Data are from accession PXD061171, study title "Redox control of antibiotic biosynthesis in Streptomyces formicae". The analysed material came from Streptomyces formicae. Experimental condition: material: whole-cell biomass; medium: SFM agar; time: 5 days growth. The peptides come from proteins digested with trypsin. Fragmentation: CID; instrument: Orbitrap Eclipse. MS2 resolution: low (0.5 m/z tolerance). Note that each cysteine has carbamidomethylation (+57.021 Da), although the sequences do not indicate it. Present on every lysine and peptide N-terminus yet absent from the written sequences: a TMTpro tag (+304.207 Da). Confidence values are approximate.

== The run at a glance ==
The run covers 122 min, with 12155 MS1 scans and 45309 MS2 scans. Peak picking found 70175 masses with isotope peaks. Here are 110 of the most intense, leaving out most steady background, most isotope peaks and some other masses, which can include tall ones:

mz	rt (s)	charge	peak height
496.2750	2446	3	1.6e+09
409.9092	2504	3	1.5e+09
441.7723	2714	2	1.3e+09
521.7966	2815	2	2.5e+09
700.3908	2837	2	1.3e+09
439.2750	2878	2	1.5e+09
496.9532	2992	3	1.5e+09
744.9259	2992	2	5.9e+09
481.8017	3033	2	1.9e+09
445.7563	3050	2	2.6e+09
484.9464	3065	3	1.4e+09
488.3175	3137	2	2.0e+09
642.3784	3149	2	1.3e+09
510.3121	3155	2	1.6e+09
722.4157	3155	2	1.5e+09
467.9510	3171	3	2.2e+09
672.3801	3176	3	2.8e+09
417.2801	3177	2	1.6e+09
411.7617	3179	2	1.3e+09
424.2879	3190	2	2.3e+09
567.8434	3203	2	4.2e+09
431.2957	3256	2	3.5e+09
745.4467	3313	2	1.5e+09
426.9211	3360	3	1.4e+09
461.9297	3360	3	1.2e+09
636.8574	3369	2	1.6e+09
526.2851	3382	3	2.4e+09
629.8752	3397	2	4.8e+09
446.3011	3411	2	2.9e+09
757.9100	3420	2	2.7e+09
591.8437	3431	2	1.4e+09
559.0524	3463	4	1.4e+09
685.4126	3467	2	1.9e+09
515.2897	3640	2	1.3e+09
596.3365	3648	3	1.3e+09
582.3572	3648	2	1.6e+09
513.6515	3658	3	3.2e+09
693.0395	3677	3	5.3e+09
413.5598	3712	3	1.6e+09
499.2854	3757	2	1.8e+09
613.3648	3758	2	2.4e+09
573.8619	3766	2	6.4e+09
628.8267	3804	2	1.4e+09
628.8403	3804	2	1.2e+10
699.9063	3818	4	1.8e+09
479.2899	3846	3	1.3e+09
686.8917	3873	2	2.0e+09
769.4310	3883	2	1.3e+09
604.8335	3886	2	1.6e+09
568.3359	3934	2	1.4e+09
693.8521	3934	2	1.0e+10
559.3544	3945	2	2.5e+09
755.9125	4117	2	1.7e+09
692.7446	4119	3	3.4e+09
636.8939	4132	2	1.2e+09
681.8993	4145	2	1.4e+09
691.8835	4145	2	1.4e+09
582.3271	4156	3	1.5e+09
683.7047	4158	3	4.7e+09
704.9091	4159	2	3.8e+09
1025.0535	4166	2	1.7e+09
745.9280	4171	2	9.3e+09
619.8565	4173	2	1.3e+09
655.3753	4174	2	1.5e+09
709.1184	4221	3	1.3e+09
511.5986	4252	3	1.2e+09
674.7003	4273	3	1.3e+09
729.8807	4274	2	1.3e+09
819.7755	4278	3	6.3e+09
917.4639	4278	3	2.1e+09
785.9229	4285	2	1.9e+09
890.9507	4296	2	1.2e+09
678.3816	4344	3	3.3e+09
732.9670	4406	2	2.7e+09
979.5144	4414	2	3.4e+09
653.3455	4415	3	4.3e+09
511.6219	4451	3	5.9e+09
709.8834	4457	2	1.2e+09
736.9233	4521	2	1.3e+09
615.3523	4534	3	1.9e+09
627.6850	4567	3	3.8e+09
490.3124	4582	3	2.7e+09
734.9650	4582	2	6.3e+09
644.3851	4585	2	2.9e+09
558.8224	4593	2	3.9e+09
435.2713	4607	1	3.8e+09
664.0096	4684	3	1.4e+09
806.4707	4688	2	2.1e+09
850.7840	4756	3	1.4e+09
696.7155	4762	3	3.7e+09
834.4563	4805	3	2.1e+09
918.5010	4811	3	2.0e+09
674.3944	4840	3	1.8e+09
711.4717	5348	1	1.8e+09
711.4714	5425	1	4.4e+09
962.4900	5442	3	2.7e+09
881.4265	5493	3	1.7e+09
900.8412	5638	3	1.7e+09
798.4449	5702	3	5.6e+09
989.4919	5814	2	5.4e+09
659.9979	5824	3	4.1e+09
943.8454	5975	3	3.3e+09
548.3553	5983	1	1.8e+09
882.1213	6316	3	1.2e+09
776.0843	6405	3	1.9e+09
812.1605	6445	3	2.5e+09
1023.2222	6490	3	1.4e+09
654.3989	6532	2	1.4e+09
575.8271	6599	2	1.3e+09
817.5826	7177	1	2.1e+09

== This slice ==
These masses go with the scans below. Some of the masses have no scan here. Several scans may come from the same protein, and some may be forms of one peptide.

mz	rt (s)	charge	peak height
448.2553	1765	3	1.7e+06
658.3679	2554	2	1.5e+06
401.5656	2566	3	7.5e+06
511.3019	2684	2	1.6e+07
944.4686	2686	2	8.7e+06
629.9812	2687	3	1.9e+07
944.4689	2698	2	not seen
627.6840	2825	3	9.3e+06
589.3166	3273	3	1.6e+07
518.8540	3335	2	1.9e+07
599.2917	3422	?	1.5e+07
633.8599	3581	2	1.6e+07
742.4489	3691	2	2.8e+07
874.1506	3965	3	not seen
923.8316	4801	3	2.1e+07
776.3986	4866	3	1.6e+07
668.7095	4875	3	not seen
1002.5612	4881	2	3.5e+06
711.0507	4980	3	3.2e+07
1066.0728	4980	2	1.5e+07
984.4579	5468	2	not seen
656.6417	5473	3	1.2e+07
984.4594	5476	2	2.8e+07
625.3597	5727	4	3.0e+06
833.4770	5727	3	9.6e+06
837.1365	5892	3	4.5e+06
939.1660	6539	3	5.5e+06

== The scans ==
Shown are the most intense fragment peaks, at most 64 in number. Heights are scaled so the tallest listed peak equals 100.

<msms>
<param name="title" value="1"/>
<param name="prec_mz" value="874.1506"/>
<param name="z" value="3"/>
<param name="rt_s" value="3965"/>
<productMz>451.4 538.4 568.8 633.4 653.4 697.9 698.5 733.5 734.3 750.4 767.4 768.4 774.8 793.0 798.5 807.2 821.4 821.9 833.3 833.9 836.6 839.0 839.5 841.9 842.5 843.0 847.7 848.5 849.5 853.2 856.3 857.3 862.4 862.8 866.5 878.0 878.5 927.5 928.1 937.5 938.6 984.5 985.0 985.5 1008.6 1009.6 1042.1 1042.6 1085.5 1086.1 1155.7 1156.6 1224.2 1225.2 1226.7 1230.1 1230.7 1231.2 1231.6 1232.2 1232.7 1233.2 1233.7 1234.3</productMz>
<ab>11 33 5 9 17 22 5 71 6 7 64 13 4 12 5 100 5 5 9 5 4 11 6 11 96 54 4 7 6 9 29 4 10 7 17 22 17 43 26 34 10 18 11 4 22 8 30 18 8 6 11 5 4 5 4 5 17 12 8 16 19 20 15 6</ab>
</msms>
Interpretation: KVNGEEEAFAAVNDSK (99%)
Peak identities: [(807.2, "b9²⁺"), (842.5, "b10²⁺"), (733.5, "b8²⁺"), (767.4, "y4"), (927.5, "b12²⁺"), (937.5, "y6"), (538.4, "y2"), (1042.1, "b14²⁺"), (697.9, "b7²⁺"), (1008.6, "y7"), (878.0, "b11²⁺"), (984.5, "b13²⁺"), (653.4, "y3"), (866.5, "y5"), (768.4, "y4 isotope"), (1155.7, "y8"), (451.4, "y1"), (938.6, "y6 isotope"), (633.4, "b6²⁺"), (1085.5, "b15²⁺"), (1009.6, "y7 isotope"), (750.4, "y4-NH3"), (848.5, "y5-H2O"), (1156.6, "y8 isotope"), (836.6, "b2"), (1226.7, "y9")]

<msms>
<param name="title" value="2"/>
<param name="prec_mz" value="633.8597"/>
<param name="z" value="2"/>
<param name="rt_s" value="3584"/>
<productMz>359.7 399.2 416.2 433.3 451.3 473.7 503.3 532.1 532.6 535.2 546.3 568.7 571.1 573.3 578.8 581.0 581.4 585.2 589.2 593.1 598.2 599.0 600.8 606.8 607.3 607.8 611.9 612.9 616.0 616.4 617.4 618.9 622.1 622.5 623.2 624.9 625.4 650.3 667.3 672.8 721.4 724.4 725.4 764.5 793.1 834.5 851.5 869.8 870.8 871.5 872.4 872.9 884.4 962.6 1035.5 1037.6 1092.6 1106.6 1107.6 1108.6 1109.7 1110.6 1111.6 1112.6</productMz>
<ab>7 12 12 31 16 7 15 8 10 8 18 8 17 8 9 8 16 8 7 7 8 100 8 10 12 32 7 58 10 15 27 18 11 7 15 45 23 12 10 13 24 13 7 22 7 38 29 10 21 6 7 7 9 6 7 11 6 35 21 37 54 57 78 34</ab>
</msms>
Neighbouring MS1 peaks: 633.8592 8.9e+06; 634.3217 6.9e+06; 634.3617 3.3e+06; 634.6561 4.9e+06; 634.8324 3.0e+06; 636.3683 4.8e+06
Interpretation: QLAFSPSGR (99%)
Peak identities: [(624.9, "p-H2O²⁺"), (834.5, "y8"), (433.3, "b1"), (851.5, "b5"), (617.4, "b3"), (721.4, "y7"), (764.5, "b4"), (546.3, "b2"), (503.3, "y5"), (399.2, "y4-NH3"), (650.3, "y6"), (416.2, "y4"), (1035.5, "b7"), (1092.6, "b8")]

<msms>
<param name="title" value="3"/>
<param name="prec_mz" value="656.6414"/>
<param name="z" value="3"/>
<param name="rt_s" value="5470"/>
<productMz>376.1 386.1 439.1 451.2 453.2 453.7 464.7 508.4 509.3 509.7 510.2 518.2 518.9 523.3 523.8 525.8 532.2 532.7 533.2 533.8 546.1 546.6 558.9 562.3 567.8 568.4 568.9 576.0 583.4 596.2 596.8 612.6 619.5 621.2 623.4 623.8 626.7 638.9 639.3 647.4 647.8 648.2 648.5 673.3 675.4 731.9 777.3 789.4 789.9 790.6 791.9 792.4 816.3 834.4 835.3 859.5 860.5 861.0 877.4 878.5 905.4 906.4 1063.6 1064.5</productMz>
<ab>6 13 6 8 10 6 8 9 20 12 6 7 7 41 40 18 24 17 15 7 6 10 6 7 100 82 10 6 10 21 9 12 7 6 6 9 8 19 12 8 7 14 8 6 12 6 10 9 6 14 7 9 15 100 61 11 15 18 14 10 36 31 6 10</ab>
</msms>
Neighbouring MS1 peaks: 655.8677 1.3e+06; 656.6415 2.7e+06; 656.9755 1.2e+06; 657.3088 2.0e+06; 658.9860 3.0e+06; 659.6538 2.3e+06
Interpretation: AWLDSWAGEDFHTE (99%)
Peak identities: [(567.8, "b7²⁺"), (834.4, "y7"), (835.3, "y7 isotope"), (905.4, "y8"), (596.2, "b8²⁺"), (533.2, "y4"), (816.3, "y7-H2O"), (860.5, "b12²⁺"), (648.2, "y5"), (790.6, "b4"), (877.4, "b5"), (386.1, "y3"), (675.4, "b3"), (859.5, "b5-H2O"), (453.2, "y8²⁺"), (777.3, "y6"), (878.5, "b5 isotope"), (791.9, "b11²⁺"), (562.3, "b2"), (558.9, "b7-H2O²⁺"), (1063.6, "b6"), (376.1, "b1")]

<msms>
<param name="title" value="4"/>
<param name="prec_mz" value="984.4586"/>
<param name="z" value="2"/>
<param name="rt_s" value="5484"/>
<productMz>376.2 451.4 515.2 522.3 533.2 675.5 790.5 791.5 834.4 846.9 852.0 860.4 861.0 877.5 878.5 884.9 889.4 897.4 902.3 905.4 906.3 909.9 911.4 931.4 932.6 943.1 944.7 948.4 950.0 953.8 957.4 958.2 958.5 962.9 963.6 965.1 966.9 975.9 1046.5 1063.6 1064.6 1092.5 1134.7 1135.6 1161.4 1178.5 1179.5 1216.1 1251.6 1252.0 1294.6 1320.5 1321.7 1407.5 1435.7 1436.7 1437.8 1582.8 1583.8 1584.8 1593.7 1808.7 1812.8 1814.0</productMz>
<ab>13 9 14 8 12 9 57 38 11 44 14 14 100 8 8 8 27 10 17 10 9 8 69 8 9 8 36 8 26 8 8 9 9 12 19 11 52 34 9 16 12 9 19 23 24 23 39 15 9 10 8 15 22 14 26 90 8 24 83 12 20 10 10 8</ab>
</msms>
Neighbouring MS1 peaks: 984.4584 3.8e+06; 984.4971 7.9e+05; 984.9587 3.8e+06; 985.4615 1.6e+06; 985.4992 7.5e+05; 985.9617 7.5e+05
Same neutral mass as scan 3, in a different charge state and at about the same time. Recurring here: that scan's b1, b3, b4, b5, b6, y4, y7 and y8.
Interpretation: AWLDSWAGEDFHTE (99%)
Peak identities: [(790.5, "b4"), (975.9, "p-H2O²⁺"), (1435.7, "b10"), (1582.8, "b11"), (1178.5, "y10"), (1134.7, "b7"), (1063.6, "b6"), (1320.5, "b9"), (860.4, "b12²⁺ or b5-NH3"), (515.2, "y4-H2O"), (376.2, "b1"), (1064.6, "b6 isotope"), (533.2, "y4"), (834.4, "y7"), (905.4, "y8"), (675.5, "b3"), (877.5, "b5")]

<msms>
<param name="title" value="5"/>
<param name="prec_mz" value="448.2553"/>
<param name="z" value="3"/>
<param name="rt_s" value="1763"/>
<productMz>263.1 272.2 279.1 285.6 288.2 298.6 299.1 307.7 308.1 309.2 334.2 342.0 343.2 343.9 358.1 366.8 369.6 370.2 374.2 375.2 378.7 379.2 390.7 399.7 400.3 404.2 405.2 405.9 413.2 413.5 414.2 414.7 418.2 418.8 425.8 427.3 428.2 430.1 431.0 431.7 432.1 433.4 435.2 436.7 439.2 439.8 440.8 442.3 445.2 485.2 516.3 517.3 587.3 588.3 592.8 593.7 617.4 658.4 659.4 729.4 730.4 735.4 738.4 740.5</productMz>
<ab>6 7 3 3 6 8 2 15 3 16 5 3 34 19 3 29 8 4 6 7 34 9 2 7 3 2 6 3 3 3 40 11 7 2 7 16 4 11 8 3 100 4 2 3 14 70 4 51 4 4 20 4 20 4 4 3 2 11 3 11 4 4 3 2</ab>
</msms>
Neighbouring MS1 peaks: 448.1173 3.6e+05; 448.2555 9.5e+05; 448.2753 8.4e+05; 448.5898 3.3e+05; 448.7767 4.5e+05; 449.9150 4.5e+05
Interpretation: HTAAAAAAQAR (99%)
Peak identities: [(442.3, "b1"), (378.7, "b5²⁺"), (343.2, "b4²⁺"), (516.3, "y5"), (587.3, "y6"), (427.3, "y4-H2O"), (307.7, "b3²⁺"), (729.4, "y8"), (658.4, "y7"), (414.7, "b6²⁺"), (374.2, "y3"), (730.4, "y8 isotope"), (517.3, "y5 isotope"), (428.2, "y4-H2O isotope"), (445.2, "y4"), (588.3, "y6 isotope"), (659.4, "y7 isotope")]

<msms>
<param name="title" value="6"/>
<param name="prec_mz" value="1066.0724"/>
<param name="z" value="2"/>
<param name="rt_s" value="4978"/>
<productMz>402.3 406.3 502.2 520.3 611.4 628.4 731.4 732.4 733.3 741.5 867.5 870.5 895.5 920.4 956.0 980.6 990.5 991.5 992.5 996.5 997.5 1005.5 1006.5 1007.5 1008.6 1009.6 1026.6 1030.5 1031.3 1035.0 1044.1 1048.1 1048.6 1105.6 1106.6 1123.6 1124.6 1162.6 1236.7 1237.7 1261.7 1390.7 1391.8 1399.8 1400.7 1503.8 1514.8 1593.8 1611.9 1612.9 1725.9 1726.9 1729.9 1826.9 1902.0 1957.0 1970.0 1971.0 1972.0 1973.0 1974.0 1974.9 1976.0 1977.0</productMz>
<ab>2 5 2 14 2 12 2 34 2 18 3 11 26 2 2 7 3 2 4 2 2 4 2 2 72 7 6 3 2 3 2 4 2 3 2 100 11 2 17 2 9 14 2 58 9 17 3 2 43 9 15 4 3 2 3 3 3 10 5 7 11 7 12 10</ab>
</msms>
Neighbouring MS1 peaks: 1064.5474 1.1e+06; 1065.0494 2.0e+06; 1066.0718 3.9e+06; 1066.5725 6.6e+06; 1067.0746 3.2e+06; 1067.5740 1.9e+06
Interpretation: TNPDYLPGVELPENLR (99%)
Peak identities: [(1123.6, "y10"), (1008.6, "b6"), (1399.8, "y12"), (1611.9, "y14"), (732.4, "b4"), (895.5, "b5"), (741.5, "y6"), (1236.7, "y11"), (1503.8, "b11"), (1725.9, "y15"), (520.3, "b2"), (1390.7, "b10"), (628.4, "y5"), (1124.6, "y10 isotope"), (870.5, "y7"), (1261.7, "b9"), (1400.7, "y12 isotope"), (1612.9, "y14 isotope"), (980.6, "a6"), (1026.6, "y9"), (406.3, "b1"), (1726.9, "y15 isotope"), (867.5, "a5"), (1957.0, "b15"), (1514.8, "y13"), (1729.9, "b13"), (990.5, "b6-H2O"), (1237.7, "y11 isotope"), (1162.6, "b8"), (402.3, "y3"), (1826.9, "b14-NH3"), (502.2, "b2-H2O"), (1391.8, "b10 isotope"), (733.3, "b4 isotope"), (611.4, "y5-NH3"), (1593.8, "y14-H2O")]

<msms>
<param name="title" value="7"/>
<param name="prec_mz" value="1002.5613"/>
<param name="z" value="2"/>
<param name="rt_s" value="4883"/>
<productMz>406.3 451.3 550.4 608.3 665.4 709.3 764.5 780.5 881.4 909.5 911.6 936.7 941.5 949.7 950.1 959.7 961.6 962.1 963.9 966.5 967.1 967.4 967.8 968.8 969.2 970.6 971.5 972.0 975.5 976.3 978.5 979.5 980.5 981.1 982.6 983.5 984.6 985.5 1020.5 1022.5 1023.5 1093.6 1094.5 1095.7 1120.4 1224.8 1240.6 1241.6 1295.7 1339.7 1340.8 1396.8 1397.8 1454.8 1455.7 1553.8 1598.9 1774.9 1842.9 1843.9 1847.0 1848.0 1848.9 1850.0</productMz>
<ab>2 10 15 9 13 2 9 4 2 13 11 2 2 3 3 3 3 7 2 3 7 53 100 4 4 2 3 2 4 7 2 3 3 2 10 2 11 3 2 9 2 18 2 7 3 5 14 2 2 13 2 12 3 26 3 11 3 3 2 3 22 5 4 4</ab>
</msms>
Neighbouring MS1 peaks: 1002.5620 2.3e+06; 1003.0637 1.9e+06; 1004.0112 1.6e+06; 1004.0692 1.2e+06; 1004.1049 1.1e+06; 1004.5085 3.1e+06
Interpretation: TSDTAELAFVDVK (99%)
Peak identities: [(1454.8, "b11"), (1093.6, "b8"), (550.4, "y2"), (1240.6, "b9"), (665.4, "y3"), (1339.7, "b10"), (909.5, "b6"), (1396.8, "y10"), (911.6, "y5"), (1553.8, "b12"), (982.6, "y6"), (451.3, "y1"), (1022.5, "b7"), (608.3, "b3"), (764.5, "y4"), (1095.7, "y7"), (1224.8, "y8"), (780.5, "b5"), (1455.7, "b11 isotope"), (1598.9, "y12"), (1397.8, "y10 isotope"), (983.5, "y6 isotope"), (1241.6, "b9 isotope"), (709.3, "b4"), (1094.5, "b8 isotope"), (1295.7, "y9"), (406.3, "b1"), (1340.8, "b10 isotope"), (1023.5, "b7 isotope"), (881.4, "a6")]

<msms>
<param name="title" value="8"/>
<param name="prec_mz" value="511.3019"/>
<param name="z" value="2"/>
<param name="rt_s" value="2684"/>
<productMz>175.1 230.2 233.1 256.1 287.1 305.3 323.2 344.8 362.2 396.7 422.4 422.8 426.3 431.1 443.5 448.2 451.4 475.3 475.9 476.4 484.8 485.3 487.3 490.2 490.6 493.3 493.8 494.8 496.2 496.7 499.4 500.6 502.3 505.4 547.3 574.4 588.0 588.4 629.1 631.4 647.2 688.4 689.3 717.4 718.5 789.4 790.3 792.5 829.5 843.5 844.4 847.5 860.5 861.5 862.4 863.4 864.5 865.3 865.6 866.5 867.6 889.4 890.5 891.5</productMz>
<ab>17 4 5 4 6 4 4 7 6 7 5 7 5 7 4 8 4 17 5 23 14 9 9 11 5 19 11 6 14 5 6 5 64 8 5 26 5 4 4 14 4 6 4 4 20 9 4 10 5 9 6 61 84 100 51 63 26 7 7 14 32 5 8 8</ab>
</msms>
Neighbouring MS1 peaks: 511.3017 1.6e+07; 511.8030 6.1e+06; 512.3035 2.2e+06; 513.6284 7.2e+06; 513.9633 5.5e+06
Interpretation: GLVGSER (98%)
Peak identities: [(502.3, "p-H2O²⁺"), (847.5, "b6"), (574.4, "b3"), (718.5, "b5"), (475.3, "b2"), (175.1, "y1"), (631.4, "b4"), (448.2, "y4"), (287.1, "y2-NH3"), (362.2, "b1"), (829.5, "b6-H2O"), (547.3, "y5")]

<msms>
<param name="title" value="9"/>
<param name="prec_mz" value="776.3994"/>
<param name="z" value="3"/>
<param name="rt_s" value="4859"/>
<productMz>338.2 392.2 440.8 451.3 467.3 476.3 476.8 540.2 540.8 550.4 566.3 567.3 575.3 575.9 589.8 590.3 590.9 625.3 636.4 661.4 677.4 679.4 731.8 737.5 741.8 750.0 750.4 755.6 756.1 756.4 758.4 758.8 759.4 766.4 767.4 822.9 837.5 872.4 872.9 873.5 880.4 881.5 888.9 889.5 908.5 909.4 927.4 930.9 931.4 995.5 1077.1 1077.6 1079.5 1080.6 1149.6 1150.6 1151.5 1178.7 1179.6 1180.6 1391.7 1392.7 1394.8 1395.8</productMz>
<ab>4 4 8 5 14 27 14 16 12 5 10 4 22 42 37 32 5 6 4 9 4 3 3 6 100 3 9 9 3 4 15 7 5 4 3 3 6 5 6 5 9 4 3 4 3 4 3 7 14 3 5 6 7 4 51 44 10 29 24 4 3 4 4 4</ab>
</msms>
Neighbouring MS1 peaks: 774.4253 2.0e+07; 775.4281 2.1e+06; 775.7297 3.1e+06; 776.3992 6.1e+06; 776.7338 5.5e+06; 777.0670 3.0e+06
Interpretation: SPFDEAQVPGSAASLVEYR (99%)
Peak identities: [(1149.6, "y11"), (1150.6, "y11 isotope"), (589.8, "b8²⁺"), (1178.7, "b8"), (476.3, "b6²⁺"), (1179.6, "b8 isotope"), (575.3, "y11²⁺"), (540.2, "b7²⁺"), (931.4, "b16²⁺"), (467.3, "y3"), (566.3, "y4"), (661.4, "y5-H2O"), (880.4, "b5"), (440.8, "b5²⁺"), (1079.5, "b7"), (837.5, "y7"), (1077.1, "b18²⁺"), (1080.6, "b7 isotope"), (766.4, "y6"), (636.4, "b3"), (567.3, "y4 isotope"), (338.2, "y2"), (392.2, "b1"), (679.4, "y5"), (908.5, "y8")]

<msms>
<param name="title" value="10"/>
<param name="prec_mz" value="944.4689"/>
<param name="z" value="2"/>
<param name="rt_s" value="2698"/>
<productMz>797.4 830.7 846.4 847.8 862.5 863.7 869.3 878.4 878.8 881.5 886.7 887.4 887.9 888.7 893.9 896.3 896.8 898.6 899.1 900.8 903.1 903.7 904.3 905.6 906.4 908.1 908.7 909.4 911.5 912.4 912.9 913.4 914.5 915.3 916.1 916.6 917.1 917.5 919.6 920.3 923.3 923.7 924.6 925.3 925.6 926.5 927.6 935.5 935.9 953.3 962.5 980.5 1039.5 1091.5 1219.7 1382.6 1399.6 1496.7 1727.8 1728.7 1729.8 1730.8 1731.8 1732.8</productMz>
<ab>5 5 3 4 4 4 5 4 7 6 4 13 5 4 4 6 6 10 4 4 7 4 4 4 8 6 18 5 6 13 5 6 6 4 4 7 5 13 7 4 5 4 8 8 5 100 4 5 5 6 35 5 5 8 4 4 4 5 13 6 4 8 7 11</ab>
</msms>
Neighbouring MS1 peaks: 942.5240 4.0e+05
Interpretation: SNYQGGQSCISVQR (90%)
Peak identities: [(1091.5, "y10"), (911.5, "b6"), (1496.7, "y13"), (797.4, "b4"), (1039.5, "b7"), (1219.7, "y11"), (1399.6, "b10")]

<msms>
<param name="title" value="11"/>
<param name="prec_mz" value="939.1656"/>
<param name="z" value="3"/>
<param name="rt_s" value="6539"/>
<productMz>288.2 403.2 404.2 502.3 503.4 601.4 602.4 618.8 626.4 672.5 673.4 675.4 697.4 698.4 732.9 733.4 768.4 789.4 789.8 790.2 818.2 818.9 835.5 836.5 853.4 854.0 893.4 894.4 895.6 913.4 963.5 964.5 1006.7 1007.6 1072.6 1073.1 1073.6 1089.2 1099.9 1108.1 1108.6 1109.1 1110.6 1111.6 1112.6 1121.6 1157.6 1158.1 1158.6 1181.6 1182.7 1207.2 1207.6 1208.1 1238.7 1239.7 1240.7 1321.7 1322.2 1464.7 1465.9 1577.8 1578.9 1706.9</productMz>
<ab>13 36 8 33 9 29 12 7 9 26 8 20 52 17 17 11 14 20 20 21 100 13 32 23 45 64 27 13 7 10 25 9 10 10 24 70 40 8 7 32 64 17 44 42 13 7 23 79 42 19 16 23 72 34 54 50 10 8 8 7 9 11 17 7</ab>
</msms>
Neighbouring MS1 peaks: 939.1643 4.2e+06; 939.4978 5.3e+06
Interpretation: SAYAPVLDDLDLGAFQYAVVDLR (99%)
Peak identities: [(818.2, "b13²⁺"), (1158.1, "b19²⁺"), (1207.6, "b20²⁺"), (1238.7, "y11"), (697.4, "b4"), (1239.7, "y11 isotope"), (853.4, "b14²⁺"), (1110.6, "y9"), (403.2, "y3"), (502.3, "y4"), (835.5, "y7"), (1108.1, "b18²⁺"), (601.4, "y5"), (893.4, "b6"), (672.5, "y6"), (963.5, "y8"), (1072.6, "b17²⁺"), (790.2, "y14²⁺"), (675.4, "b10²⁺"), (789.8, "b12²⁺"), (1181.6, "y10"), (698.4, "b4 isotope"), (732.9, "b11²⁺"), (1182.7, "y10 isotope"), (894.4, "b6 isotope"), (288.2, "y2"), (602.4, "y5 isotope"), (1577.8, "b12"), (1006.7, "b7"), (964.5, "y8 isotope"), (626.4, "b3"), (503.4, "y4 isotope"), (673.4, "y6 isotope"), (404.2, "y3 isotope"), (1464.7, "b11"), (618.8, "b9²⁺"), (1121.6, "b8")]

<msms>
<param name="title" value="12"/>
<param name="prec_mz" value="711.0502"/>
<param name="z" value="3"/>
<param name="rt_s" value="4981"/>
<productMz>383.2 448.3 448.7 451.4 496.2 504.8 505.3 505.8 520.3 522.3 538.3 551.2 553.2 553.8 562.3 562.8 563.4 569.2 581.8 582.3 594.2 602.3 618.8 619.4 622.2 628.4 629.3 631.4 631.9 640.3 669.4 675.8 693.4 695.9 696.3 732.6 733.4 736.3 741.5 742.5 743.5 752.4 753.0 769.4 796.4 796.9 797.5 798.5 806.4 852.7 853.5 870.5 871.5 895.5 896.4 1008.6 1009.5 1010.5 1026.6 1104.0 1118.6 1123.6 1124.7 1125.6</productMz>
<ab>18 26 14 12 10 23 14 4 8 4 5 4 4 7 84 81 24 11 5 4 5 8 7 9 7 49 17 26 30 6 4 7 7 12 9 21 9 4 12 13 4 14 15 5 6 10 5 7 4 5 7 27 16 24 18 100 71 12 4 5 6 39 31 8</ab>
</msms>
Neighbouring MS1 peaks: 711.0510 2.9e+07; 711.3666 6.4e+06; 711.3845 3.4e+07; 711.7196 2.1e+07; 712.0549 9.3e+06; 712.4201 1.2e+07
The same neutral mass as scan 6, at another charge and at about the same time. Recurring here: scan 6's b2, b5, b6, y5, y6, y7, y9 and y10.
Interpretation: TNPDYLPGVELPENLR (99%)
Peak identities: [(1008.6, "b6"), (562.3, "y10²⁺"), (1009.5, "b6 isotope"), (628.4, "y5"), (1123.6, "y10"), (1124.7, "y10 isotope"), (870.5, "y7"), (631.4, "b9²⁺"), (448.3, "b5²⁺"), (895.5, "b5"), (504.8, "y9-H2O²⁺ or b6²⁺"), (629.3, "y5 isotope"), (871.5, "y7 isotope"), (752.4, "b11²⁺"), (741.5, "y6"), (695.9, "b10²⁺"), (520.3, "b2"), (853.5, "y7-NH3"), (806.4, "y14²⁺"), (1026.6, "y9")]

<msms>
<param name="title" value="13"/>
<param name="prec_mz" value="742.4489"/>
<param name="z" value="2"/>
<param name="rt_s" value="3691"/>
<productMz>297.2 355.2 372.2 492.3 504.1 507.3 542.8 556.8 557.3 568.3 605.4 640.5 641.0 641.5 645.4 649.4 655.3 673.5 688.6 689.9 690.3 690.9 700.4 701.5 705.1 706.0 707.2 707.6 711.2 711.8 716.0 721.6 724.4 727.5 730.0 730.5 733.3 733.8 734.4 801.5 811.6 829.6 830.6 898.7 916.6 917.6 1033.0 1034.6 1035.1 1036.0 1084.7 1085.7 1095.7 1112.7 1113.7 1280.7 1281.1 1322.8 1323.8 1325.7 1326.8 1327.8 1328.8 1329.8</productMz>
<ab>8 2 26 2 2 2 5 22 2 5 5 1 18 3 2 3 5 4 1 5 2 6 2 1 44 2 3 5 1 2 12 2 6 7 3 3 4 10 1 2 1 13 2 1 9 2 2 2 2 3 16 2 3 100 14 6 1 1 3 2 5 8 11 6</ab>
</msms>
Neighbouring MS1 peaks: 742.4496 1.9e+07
Interpretation: RLVGVSPVPAQG (99%)
Peak identities: [(1112.7, "b8"), (705.1, "b11²⁺"), (372.2, "y4"), (556.8, "b8²⁺"), (641.0, "b10²⁺"), (1084.7, "a8"), (1113.7, "b8 isotope"), (829.6, "b5"), (916.6, "b6"), (1280.7, "b10"), (655.3, "y7"), (568.3, "y6"), (605.4, "b9²⁺"), (673.5, "b3"), (730.5, "b4"), (1095.7, "b8-NH3"), (557.3, "b2-NH3"), (801.5, "a5"), (830.6, "b5 isotope"), (917.6, "b6 isotope")]

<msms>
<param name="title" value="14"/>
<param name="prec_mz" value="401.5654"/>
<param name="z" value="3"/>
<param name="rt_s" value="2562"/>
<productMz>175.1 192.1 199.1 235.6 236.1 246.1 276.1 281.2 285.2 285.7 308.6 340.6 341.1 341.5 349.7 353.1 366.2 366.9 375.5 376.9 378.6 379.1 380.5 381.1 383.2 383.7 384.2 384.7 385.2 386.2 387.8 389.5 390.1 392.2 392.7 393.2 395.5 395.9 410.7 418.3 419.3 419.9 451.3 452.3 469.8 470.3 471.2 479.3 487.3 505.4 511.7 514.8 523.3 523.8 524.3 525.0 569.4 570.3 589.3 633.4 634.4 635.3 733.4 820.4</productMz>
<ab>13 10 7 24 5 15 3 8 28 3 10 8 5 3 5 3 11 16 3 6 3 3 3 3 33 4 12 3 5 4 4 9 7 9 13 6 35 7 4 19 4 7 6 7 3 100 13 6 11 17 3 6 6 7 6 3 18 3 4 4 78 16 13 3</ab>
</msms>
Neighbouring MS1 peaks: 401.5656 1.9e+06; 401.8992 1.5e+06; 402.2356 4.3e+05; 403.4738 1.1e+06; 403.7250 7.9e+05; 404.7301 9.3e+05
Interpretation: LSEVSHAR (99%)
Peak identities: [(470.3, "y4"), (634.4, "b3"), (395.5, "p-H2O³⁺"), (383.2, "y3"), (285.2, "y5²⁺"), (235.6, "y4²⁺"), (418.3, "b1"), (569.4, "y5"), (505.4, "b2"), (635.3, "b3 isotope"), (246.1, "y2"), (175.1, "y1"), (471.2, "y4 isotope"), (733.4, "b4"), (366.2, "y3-NH3"), (487.3, "b2-H2O"), (192.1, "y3²⁺"), (479.3, "b6²⁺"), (514.8, "b7²⁺"), (349.7, "y6²⁺"), (419.3, "b1 isotope"), (410.7, "b5²⁺"), (570.3, "y5 isotope"), (820.4, "b5")]

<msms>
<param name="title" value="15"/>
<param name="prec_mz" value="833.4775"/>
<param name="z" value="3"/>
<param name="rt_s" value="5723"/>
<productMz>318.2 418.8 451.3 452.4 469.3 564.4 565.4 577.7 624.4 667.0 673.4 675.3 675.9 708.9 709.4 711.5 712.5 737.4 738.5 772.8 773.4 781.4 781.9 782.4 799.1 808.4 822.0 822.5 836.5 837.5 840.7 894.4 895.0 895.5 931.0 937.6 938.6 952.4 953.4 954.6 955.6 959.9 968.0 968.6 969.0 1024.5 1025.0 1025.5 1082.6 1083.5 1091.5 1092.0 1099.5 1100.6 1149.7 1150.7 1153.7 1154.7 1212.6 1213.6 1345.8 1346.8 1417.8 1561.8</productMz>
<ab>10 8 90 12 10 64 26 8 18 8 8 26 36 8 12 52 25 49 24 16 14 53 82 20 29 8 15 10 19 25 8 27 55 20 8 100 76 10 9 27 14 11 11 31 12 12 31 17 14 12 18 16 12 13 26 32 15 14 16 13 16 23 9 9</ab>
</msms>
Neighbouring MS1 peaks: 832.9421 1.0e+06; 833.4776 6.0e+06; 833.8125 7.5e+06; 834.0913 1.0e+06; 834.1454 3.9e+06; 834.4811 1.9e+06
Interpretation: AFTLVTPDPVAQNEFLK (99%)
Peak identities: [(937.6, "b6"), (451.3, "y1"), (781.9, "y11²⁺"), (938.6, "b6 isotope"), (564.4, "y2"), (895.0, "b14²⁺"), (711.5, "y3"), (737.4, "b4"), (1025.0, "b16²⁺"), (954.6, "y5"), (675.3, "y9²⁺"), (565.4, "y2 isotope"), (1149.7, "b8"), (712.5, "y3 isotope"), (738.5, "b4 isotope"), (836.5, "b5"), (624.4, "b3"), (1345.8, "b10"), (1153.7, "y7"), (1082.6, "y6"), (955.6, "y5 isotope"), (452.4, "y1 isotope"), (1083.5, "y6 isotope"), (968.0, "b15²⁺"), (822.5, "y4-H2O"), (1561.8, "y11"), (708.9, "b11²⁺"), (418.8, "b5²⁺"), (673.4, "b10²⁺"), (577.7, "y7²⁺")]

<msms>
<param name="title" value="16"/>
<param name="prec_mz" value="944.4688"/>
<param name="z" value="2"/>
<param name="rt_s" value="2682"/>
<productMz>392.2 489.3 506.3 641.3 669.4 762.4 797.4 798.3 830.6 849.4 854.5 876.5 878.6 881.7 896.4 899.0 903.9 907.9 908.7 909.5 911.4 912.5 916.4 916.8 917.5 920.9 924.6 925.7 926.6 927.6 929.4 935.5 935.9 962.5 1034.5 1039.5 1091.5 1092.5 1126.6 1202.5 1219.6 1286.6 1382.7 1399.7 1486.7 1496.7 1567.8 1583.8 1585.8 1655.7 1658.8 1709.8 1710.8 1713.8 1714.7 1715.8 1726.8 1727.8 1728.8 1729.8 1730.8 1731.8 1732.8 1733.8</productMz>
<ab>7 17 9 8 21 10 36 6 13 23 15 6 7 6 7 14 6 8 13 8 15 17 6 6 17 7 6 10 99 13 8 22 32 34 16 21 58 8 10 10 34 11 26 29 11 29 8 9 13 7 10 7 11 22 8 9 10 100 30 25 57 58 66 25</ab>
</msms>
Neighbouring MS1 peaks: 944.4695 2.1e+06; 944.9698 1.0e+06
Same precursor as scan 10 and at about the same time. Shared peaks include scan 10's b4, b6, b7, b10, y10, y11 and y13.
Interpretation: SNYQGGQSCISVQR (99%)
Peak identities: [(1091.5, "y10"), (797.4, "b4"), (1219.6, "y11"), (935.9, "p-H2O²⁺"), (1399.7, "b10"), (1496.7, "y13"), (1382.7, "y12"), (849.4, "y7"), (1713.8, "b13"), (1039.5, "b7"), (669.4, "b3"), (489.3, "y4 or b2-NH3"), (1034.5, "y9"), (854.5, "b5"), (911.4, "b6"), (1585.8, "b12"), (1486.7, "b11"), (1286.6, "b9"), (762.4, "y6"), (1126.6, "b8"), (1202.5, "y11-NH3"), (506.3, "b2"), (641.3, "a3"), (1714.7, "b13 isotope"), (1567.8, "b12-H2O"), (1092.5, "y10 isotope"), (392.2, "b1"), (798.3, "b4 isotope")]

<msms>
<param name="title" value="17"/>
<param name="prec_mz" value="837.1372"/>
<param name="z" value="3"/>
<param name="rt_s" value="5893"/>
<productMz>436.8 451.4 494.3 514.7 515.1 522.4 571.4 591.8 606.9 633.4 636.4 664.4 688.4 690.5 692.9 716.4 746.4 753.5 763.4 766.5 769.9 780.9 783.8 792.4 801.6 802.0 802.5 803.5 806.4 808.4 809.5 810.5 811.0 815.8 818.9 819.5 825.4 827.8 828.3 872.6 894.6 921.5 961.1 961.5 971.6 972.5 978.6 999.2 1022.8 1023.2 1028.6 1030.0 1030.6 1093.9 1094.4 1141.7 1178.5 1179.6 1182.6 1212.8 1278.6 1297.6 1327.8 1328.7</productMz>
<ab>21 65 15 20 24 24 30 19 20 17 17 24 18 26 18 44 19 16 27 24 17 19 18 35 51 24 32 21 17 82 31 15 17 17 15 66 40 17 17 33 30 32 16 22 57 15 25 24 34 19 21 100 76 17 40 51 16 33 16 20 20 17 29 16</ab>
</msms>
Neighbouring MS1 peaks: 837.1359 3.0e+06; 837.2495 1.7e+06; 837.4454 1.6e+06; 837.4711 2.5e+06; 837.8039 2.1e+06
Interpretation: NVIGLAVGIADGM[Oxidation]GLGDNAK (99%)
Peak identities: [(1030.0, "b19²⁺"), (808.4, "y5"), (819.5, "y14²⁺"), (451.4, "y1"), (971.6, "b7"), (801.6, "b5"), (1141.7, "b9"), (872.6, "b6"), (921.5, "y6"), (809.5, "y5 isotope"), (1327.8, "b11"), (978.6, "y7"), (664.4, "b11²⁺"), (766.5, "b13²⁺"), (522.4, "y2"), (1028.6, "b8"), (606.9, "b10²⁺"), (1212.8, "b10"), (591.8, "y9²⁺"), (688.4, "b4"), (692.9, "b12²⁺"), (636.4, "y3"), (769.9, "y13²⁺"), (1297.6, "y10"), (1182.6, "y9"), (1328.7, "b11 isotope"), (972.5, "b7 isotope")]

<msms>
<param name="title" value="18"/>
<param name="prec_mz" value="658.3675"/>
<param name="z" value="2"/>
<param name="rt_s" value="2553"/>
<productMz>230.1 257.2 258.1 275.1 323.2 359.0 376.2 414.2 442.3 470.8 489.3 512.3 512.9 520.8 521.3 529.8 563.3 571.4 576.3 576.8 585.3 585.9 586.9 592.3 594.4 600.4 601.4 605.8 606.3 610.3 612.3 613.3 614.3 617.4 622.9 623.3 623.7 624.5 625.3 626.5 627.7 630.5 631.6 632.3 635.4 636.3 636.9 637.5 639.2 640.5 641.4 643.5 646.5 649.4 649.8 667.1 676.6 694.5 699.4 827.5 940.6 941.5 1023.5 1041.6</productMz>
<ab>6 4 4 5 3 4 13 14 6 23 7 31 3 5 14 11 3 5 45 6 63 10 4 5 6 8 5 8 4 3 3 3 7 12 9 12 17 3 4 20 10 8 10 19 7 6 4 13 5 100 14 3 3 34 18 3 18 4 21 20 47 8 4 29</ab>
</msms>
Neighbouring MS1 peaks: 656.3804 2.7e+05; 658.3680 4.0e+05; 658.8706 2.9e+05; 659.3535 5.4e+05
Interpretation: HSAVQITQQ (99%)
Peak identities: [(585.3, "b8²⁺"), (940.6, "b6"), (649.4, "p-H2O²⁺"), (512.3, "b7-H2O²⁺ or b2-NH3"), (1041.6, "b7"), (470.8, "b6²⁺"), (699.4, "b4"), (827.5, "b5"), (521.3, "b7²⁺"), (414.2, "a1 or b5²⁺"), (376.2, "y3"), (617.4, "y5"), (600.4, "b3"), (941.5, "b6 isotope"), (489.3, "y4"), (442.3, "b1"), (275.1, "y2"), (257.2, "y2-H2O")]

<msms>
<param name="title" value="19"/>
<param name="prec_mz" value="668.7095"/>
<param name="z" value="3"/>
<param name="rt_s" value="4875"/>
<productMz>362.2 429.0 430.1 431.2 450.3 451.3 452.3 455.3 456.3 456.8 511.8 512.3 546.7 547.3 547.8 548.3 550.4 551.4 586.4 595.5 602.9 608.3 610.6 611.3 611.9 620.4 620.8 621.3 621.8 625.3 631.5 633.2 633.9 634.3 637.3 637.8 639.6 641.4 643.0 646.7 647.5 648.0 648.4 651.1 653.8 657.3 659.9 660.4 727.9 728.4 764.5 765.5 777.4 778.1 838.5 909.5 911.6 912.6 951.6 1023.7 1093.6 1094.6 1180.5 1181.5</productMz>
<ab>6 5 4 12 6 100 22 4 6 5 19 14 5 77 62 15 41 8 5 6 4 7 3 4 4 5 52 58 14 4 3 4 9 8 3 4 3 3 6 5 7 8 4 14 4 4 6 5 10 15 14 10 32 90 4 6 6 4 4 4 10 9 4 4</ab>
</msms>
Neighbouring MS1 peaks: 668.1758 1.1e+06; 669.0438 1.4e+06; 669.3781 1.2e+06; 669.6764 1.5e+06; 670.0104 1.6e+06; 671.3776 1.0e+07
Same neutral mass as scan 7, in a different charge state and at about the same time. Shared peaks include that scan's b3, b6, b8, y1, y2, y4 and y5.
Interpretation: TSDTAELAFVDVK (99%)
Peak identities: [(451.3, "y1"), (547.3, "b8²⁺"), (620.8, "b9²⁺"), (550.4, "y2"), (777.4, "b12²⁺"), (452.3, "y1 isotope"), (511.8, "b7²⁺"), (764.5, "y4"), (727.9, "b11²⁺"), (1093.6, "b8"), (1094.6, "b8 isotope"), (551.4, "y2 isotope"), (647.5, "y3-H2O"), (608.3, "b3"), (909.5, "b6"), (911.6, "y5"), (912.6, "y5 isotope"), (455.3, "b6²⁺")]

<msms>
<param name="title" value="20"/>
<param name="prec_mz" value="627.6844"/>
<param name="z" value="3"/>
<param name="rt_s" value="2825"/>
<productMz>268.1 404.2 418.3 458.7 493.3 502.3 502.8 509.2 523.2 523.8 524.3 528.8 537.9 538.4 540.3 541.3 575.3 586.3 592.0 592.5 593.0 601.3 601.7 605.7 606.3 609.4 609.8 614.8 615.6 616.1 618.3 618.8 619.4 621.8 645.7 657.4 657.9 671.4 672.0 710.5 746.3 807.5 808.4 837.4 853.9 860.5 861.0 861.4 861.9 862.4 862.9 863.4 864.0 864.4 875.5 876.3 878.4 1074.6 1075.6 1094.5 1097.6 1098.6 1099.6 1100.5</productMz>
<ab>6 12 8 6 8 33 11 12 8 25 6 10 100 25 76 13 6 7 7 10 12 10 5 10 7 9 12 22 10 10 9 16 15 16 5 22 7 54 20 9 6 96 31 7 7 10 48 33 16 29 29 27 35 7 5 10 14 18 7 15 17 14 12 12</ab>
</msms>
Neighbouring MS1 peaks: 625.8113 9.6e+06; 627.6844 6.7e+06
Interpretation: RGVGAGNSAPGLPGGPGR (90%)
Peak identities: [(537.9, "b9²⁺"), (807.5, "y9"), (540.3, "y6"), (671.4, "b12²⁺"), (502.3, "b8²⁺"), (808.4, "y9 isotope"), (614.8, "b11²⁺"), (657.4, "b4-NH3"), (1074.6, "b9"), (621.8, "p-H2O³⁺"), (878.4, "y10"), (541.3, "y6 isotope"), (404.2, "y9²⁺"), (528.8, "b9-H2O²⁺"), (710.5, "y8"), (523.2, "y6-NH3"), (586.3, "b10²⁺"), (853.9, "b17²⁺"), (1075.6, "b9 isotope")]

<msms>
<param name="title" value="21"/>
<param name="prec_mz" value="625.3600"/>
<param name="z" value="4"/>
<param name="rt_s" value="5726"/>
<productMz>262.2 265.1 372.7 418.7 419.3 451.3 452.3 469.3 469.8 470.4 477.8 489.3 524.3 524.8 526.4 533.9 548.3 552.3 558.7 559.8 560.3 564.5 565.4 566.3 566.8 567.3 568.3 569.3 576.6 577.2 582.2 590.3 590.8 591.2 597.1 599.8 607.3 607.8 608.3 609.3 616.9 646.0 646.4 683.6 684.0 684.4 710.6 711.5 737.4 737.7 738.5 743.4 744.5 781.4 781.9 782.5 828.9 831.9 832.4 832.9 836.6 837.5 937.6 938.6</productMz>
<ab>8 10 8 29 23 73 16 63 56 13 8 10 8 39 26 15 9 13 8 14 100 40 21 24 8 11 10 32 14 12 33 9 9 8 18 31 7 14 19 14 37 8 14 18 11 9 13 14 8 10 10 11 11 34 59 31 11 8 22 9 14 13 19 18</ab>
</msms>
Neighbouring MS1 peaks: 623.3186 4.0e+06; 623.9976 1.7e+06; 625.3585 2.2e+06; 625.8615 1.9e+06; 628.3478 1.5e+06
Same neutral mass as scan 15, in a different charge state and at about the same time. The peaks in common include that scan's b4, b5, b6, y1, y2, y3 and y11²⁺.
Interpretation: AFTLVTPDPVAQNEFLK (99%)
Peak identities: [(451.3, "y1"), (564.5, "y2"), (781.4, "y11²⁺"), (937.6, "b6"), (452.3, "y1 isotope"), (836.6, "b5"), (711.5, "y3"), (737.7, "b4"), (831.9, "y12²⁺"), (262.2, "b2²⁺"), (607.3, "b3-NH3")]

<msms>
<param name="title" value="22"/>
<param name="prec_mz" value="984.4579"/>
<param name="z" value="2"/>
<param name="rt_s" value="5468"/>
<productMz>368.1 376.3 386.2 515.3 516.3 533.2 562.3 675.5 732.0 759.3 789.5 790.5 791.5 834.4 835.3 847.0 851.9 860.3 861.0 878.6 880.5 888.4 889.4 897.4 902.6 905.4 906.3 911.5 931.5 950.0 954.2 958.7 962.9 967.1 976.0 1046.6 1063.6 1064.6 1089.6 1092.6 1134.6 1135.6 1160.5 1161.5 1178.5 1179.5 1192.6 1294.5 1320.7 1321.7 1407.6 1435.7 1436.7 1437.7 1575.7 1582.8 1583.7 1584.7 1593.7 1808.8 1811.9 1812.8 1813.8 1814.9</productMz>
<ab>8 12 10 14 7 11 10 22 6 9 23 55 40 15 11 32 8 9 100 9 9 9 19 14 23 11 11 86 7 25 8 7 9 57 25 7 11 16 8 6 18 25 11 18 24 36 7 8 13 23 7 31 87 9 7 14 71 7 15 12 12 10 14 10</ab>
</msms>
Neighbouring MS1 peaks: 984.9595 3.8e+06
The same neutral mass as scan 3, at another charge and at about the same time. Recurring here: scan 3's b2, b3, b4, b6, y3, y4, y7 and y8.
Interpretation: AWLDSWAGEDFHTE (99%)
Peak identities: [(790.5, "b4"), (1435.7, "b10"), (1178.5, "y10"), (675.5, "b3"), (1134.6, "b7"), (834.4, "y7"), (515.3, "y4-H2O"), (1582.8, "b11"), (1320.7, "b9"), (376.3, "b1"), (533.2, "y4"), (905.4, "y8"), (1160.5, "y10-H2O"), (1063.6, "b6"), (562.3, "b2"), (386.2, "y3"), (759.3, "y6-H2O"), (368.1, "y3-H2O"), (1575.7, "y13-NH3"), (1046.6, "b6-NH3")]

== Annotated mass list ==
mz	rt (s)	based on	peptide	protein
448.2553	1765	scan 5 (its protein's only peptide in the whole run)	HTAAAAAAQAR	Dihydroxyacetone kinase family protein (A0A291QH07) (rests on one peptide)
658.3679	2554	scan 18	HSAVQITQQ	histidine kinase (A0A291QG21)
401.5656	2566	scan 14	LSEVSHAR	3-carboxymuconate cyclase (A0A291QMX2)
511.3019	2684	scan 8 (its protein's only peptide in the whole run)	GLVGSER	Nitrite reductase [NAD(P)H] small subunit (A0A291Q805) (rests on one peptide)
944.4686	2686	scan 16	SNYQGGQSCISVQR	Aldehyde dehydrogenase family protein (A0A291QGX0)
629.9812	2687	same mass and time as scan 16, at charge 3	SNYQGGQSCISVQR	Aldehyde dehydrogenase family protein (A0A291QGX0)
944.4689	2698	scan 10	SNYQGGQSCISVQR	Aldehyde dehydrogenase family protein (A0A291QGX0)
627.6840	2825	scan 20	RGVGAGNSAPGLPGGPGR	histidine kinase (A0A291QG21)
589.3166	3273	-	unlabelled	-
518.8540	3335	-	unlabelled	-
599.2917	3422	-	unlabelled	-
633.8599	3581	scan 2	QLAFSPSGR	3-carboxymuconate cyclase (A0A291QMX2)
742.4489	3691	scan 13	RLVGVSPVPAQG	Hydrolase, alpha/beta fold family (A0A291QIM4)
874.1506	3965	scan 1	KVNGEEEAFAAVNDSK	Aldehyde dehydrogenase family protein (A0A291QGX0)
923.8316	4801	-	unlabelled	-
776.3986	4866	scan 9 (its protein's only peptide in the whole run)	SPFDEAQVPGSAASLVEYR	PAC2 family protein (A0A291Q5Z8) (rests on one peptide)
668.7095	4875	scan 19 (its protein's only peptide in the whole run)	TSDTAELAFVDVK	Butyryl-CoA dehydrogenase (A0A291Q8H4) (rests on one peptide)
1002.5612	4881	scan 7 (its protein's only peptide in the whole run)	TSDTAELAFVDVK	Butyryl-CoA dehydrogenase (A0A291Q8H4) (rests on one peptide)
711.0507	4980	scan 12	TNPDYLPGVELPENLR	gpsA
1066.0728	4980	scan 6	TNPDYLPGVELPENLR	gpsA
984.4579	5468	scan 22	AWLDSWAGEDFHTE	Hydrolase, alpha/beta fold family (A0A291QIM4)
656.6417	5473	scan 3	AWLDSWAGEDFHTE	Hydrolase, alpha/beta fold family (A0A291QIM4)
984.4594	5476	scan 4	AWLDSWAGEDFHTE	Hydrolase, alpha/beta fold family (A0A291QIM4)
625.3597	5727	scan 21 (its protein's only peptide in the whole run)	AFTLVTPDPVAQNEFLK	Nucleoside ABC transporter, periplasmic nucleoside-binding protein (A0A291Q4M9) (rests on one peptide)
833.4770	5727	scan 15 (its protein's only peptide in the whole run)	AFTLVTPDPVAQNEFLK	Nucleoside ABC transporter, periplasmic nucleoside-binding protein (A0A291Q4M9) (rests on one peptide)
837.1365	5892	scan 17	NVIGLAVGIADGM[Oxidation]GLGDNAK	gpsA
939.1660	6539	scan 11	SAYAPVLDDLDLGAFQYAVVDLR	Hydrolase, alpha/beta fold family (A0A291QIM4)

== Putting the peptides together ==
- Scans 1, 10 and 16: 2 peptides of Aldehyde dehydrogenase family protein (KY5_5834, A0A291QGX0). These scans cover residues 279-292 and 391-406 of its 481 residues.
- Scans 2 and 14: 2 peptides of 3-carboxymuconate cyclase (KY5_7795c, A0A291QMX2). These scans cover residues 244-251 and 358-366 of its 408 residues.
- Scans 3, 4, 11, 13 and 22: 3 peptides of Hydrolase, alpha/beta fold family (KY5_6285c, A0A291QIM4). These scans cover residues 29-51, 109-120 and 176-189 of its 279 residues.
- Scans 6, 12 and 17: 2 peptides of Glycerol-3-phosphate dehydrogenase [NAD(P)+] (gpsA, A0A291QH40). These scans cover residues 54-69 and 201-220 of its 342 residues.
- Scans 18 and 20: 2 peptides of histidine kinase (KY5_5722c, A0A291QG21). These scans cover residues 205-213 and 755-772 of its 1361 residues.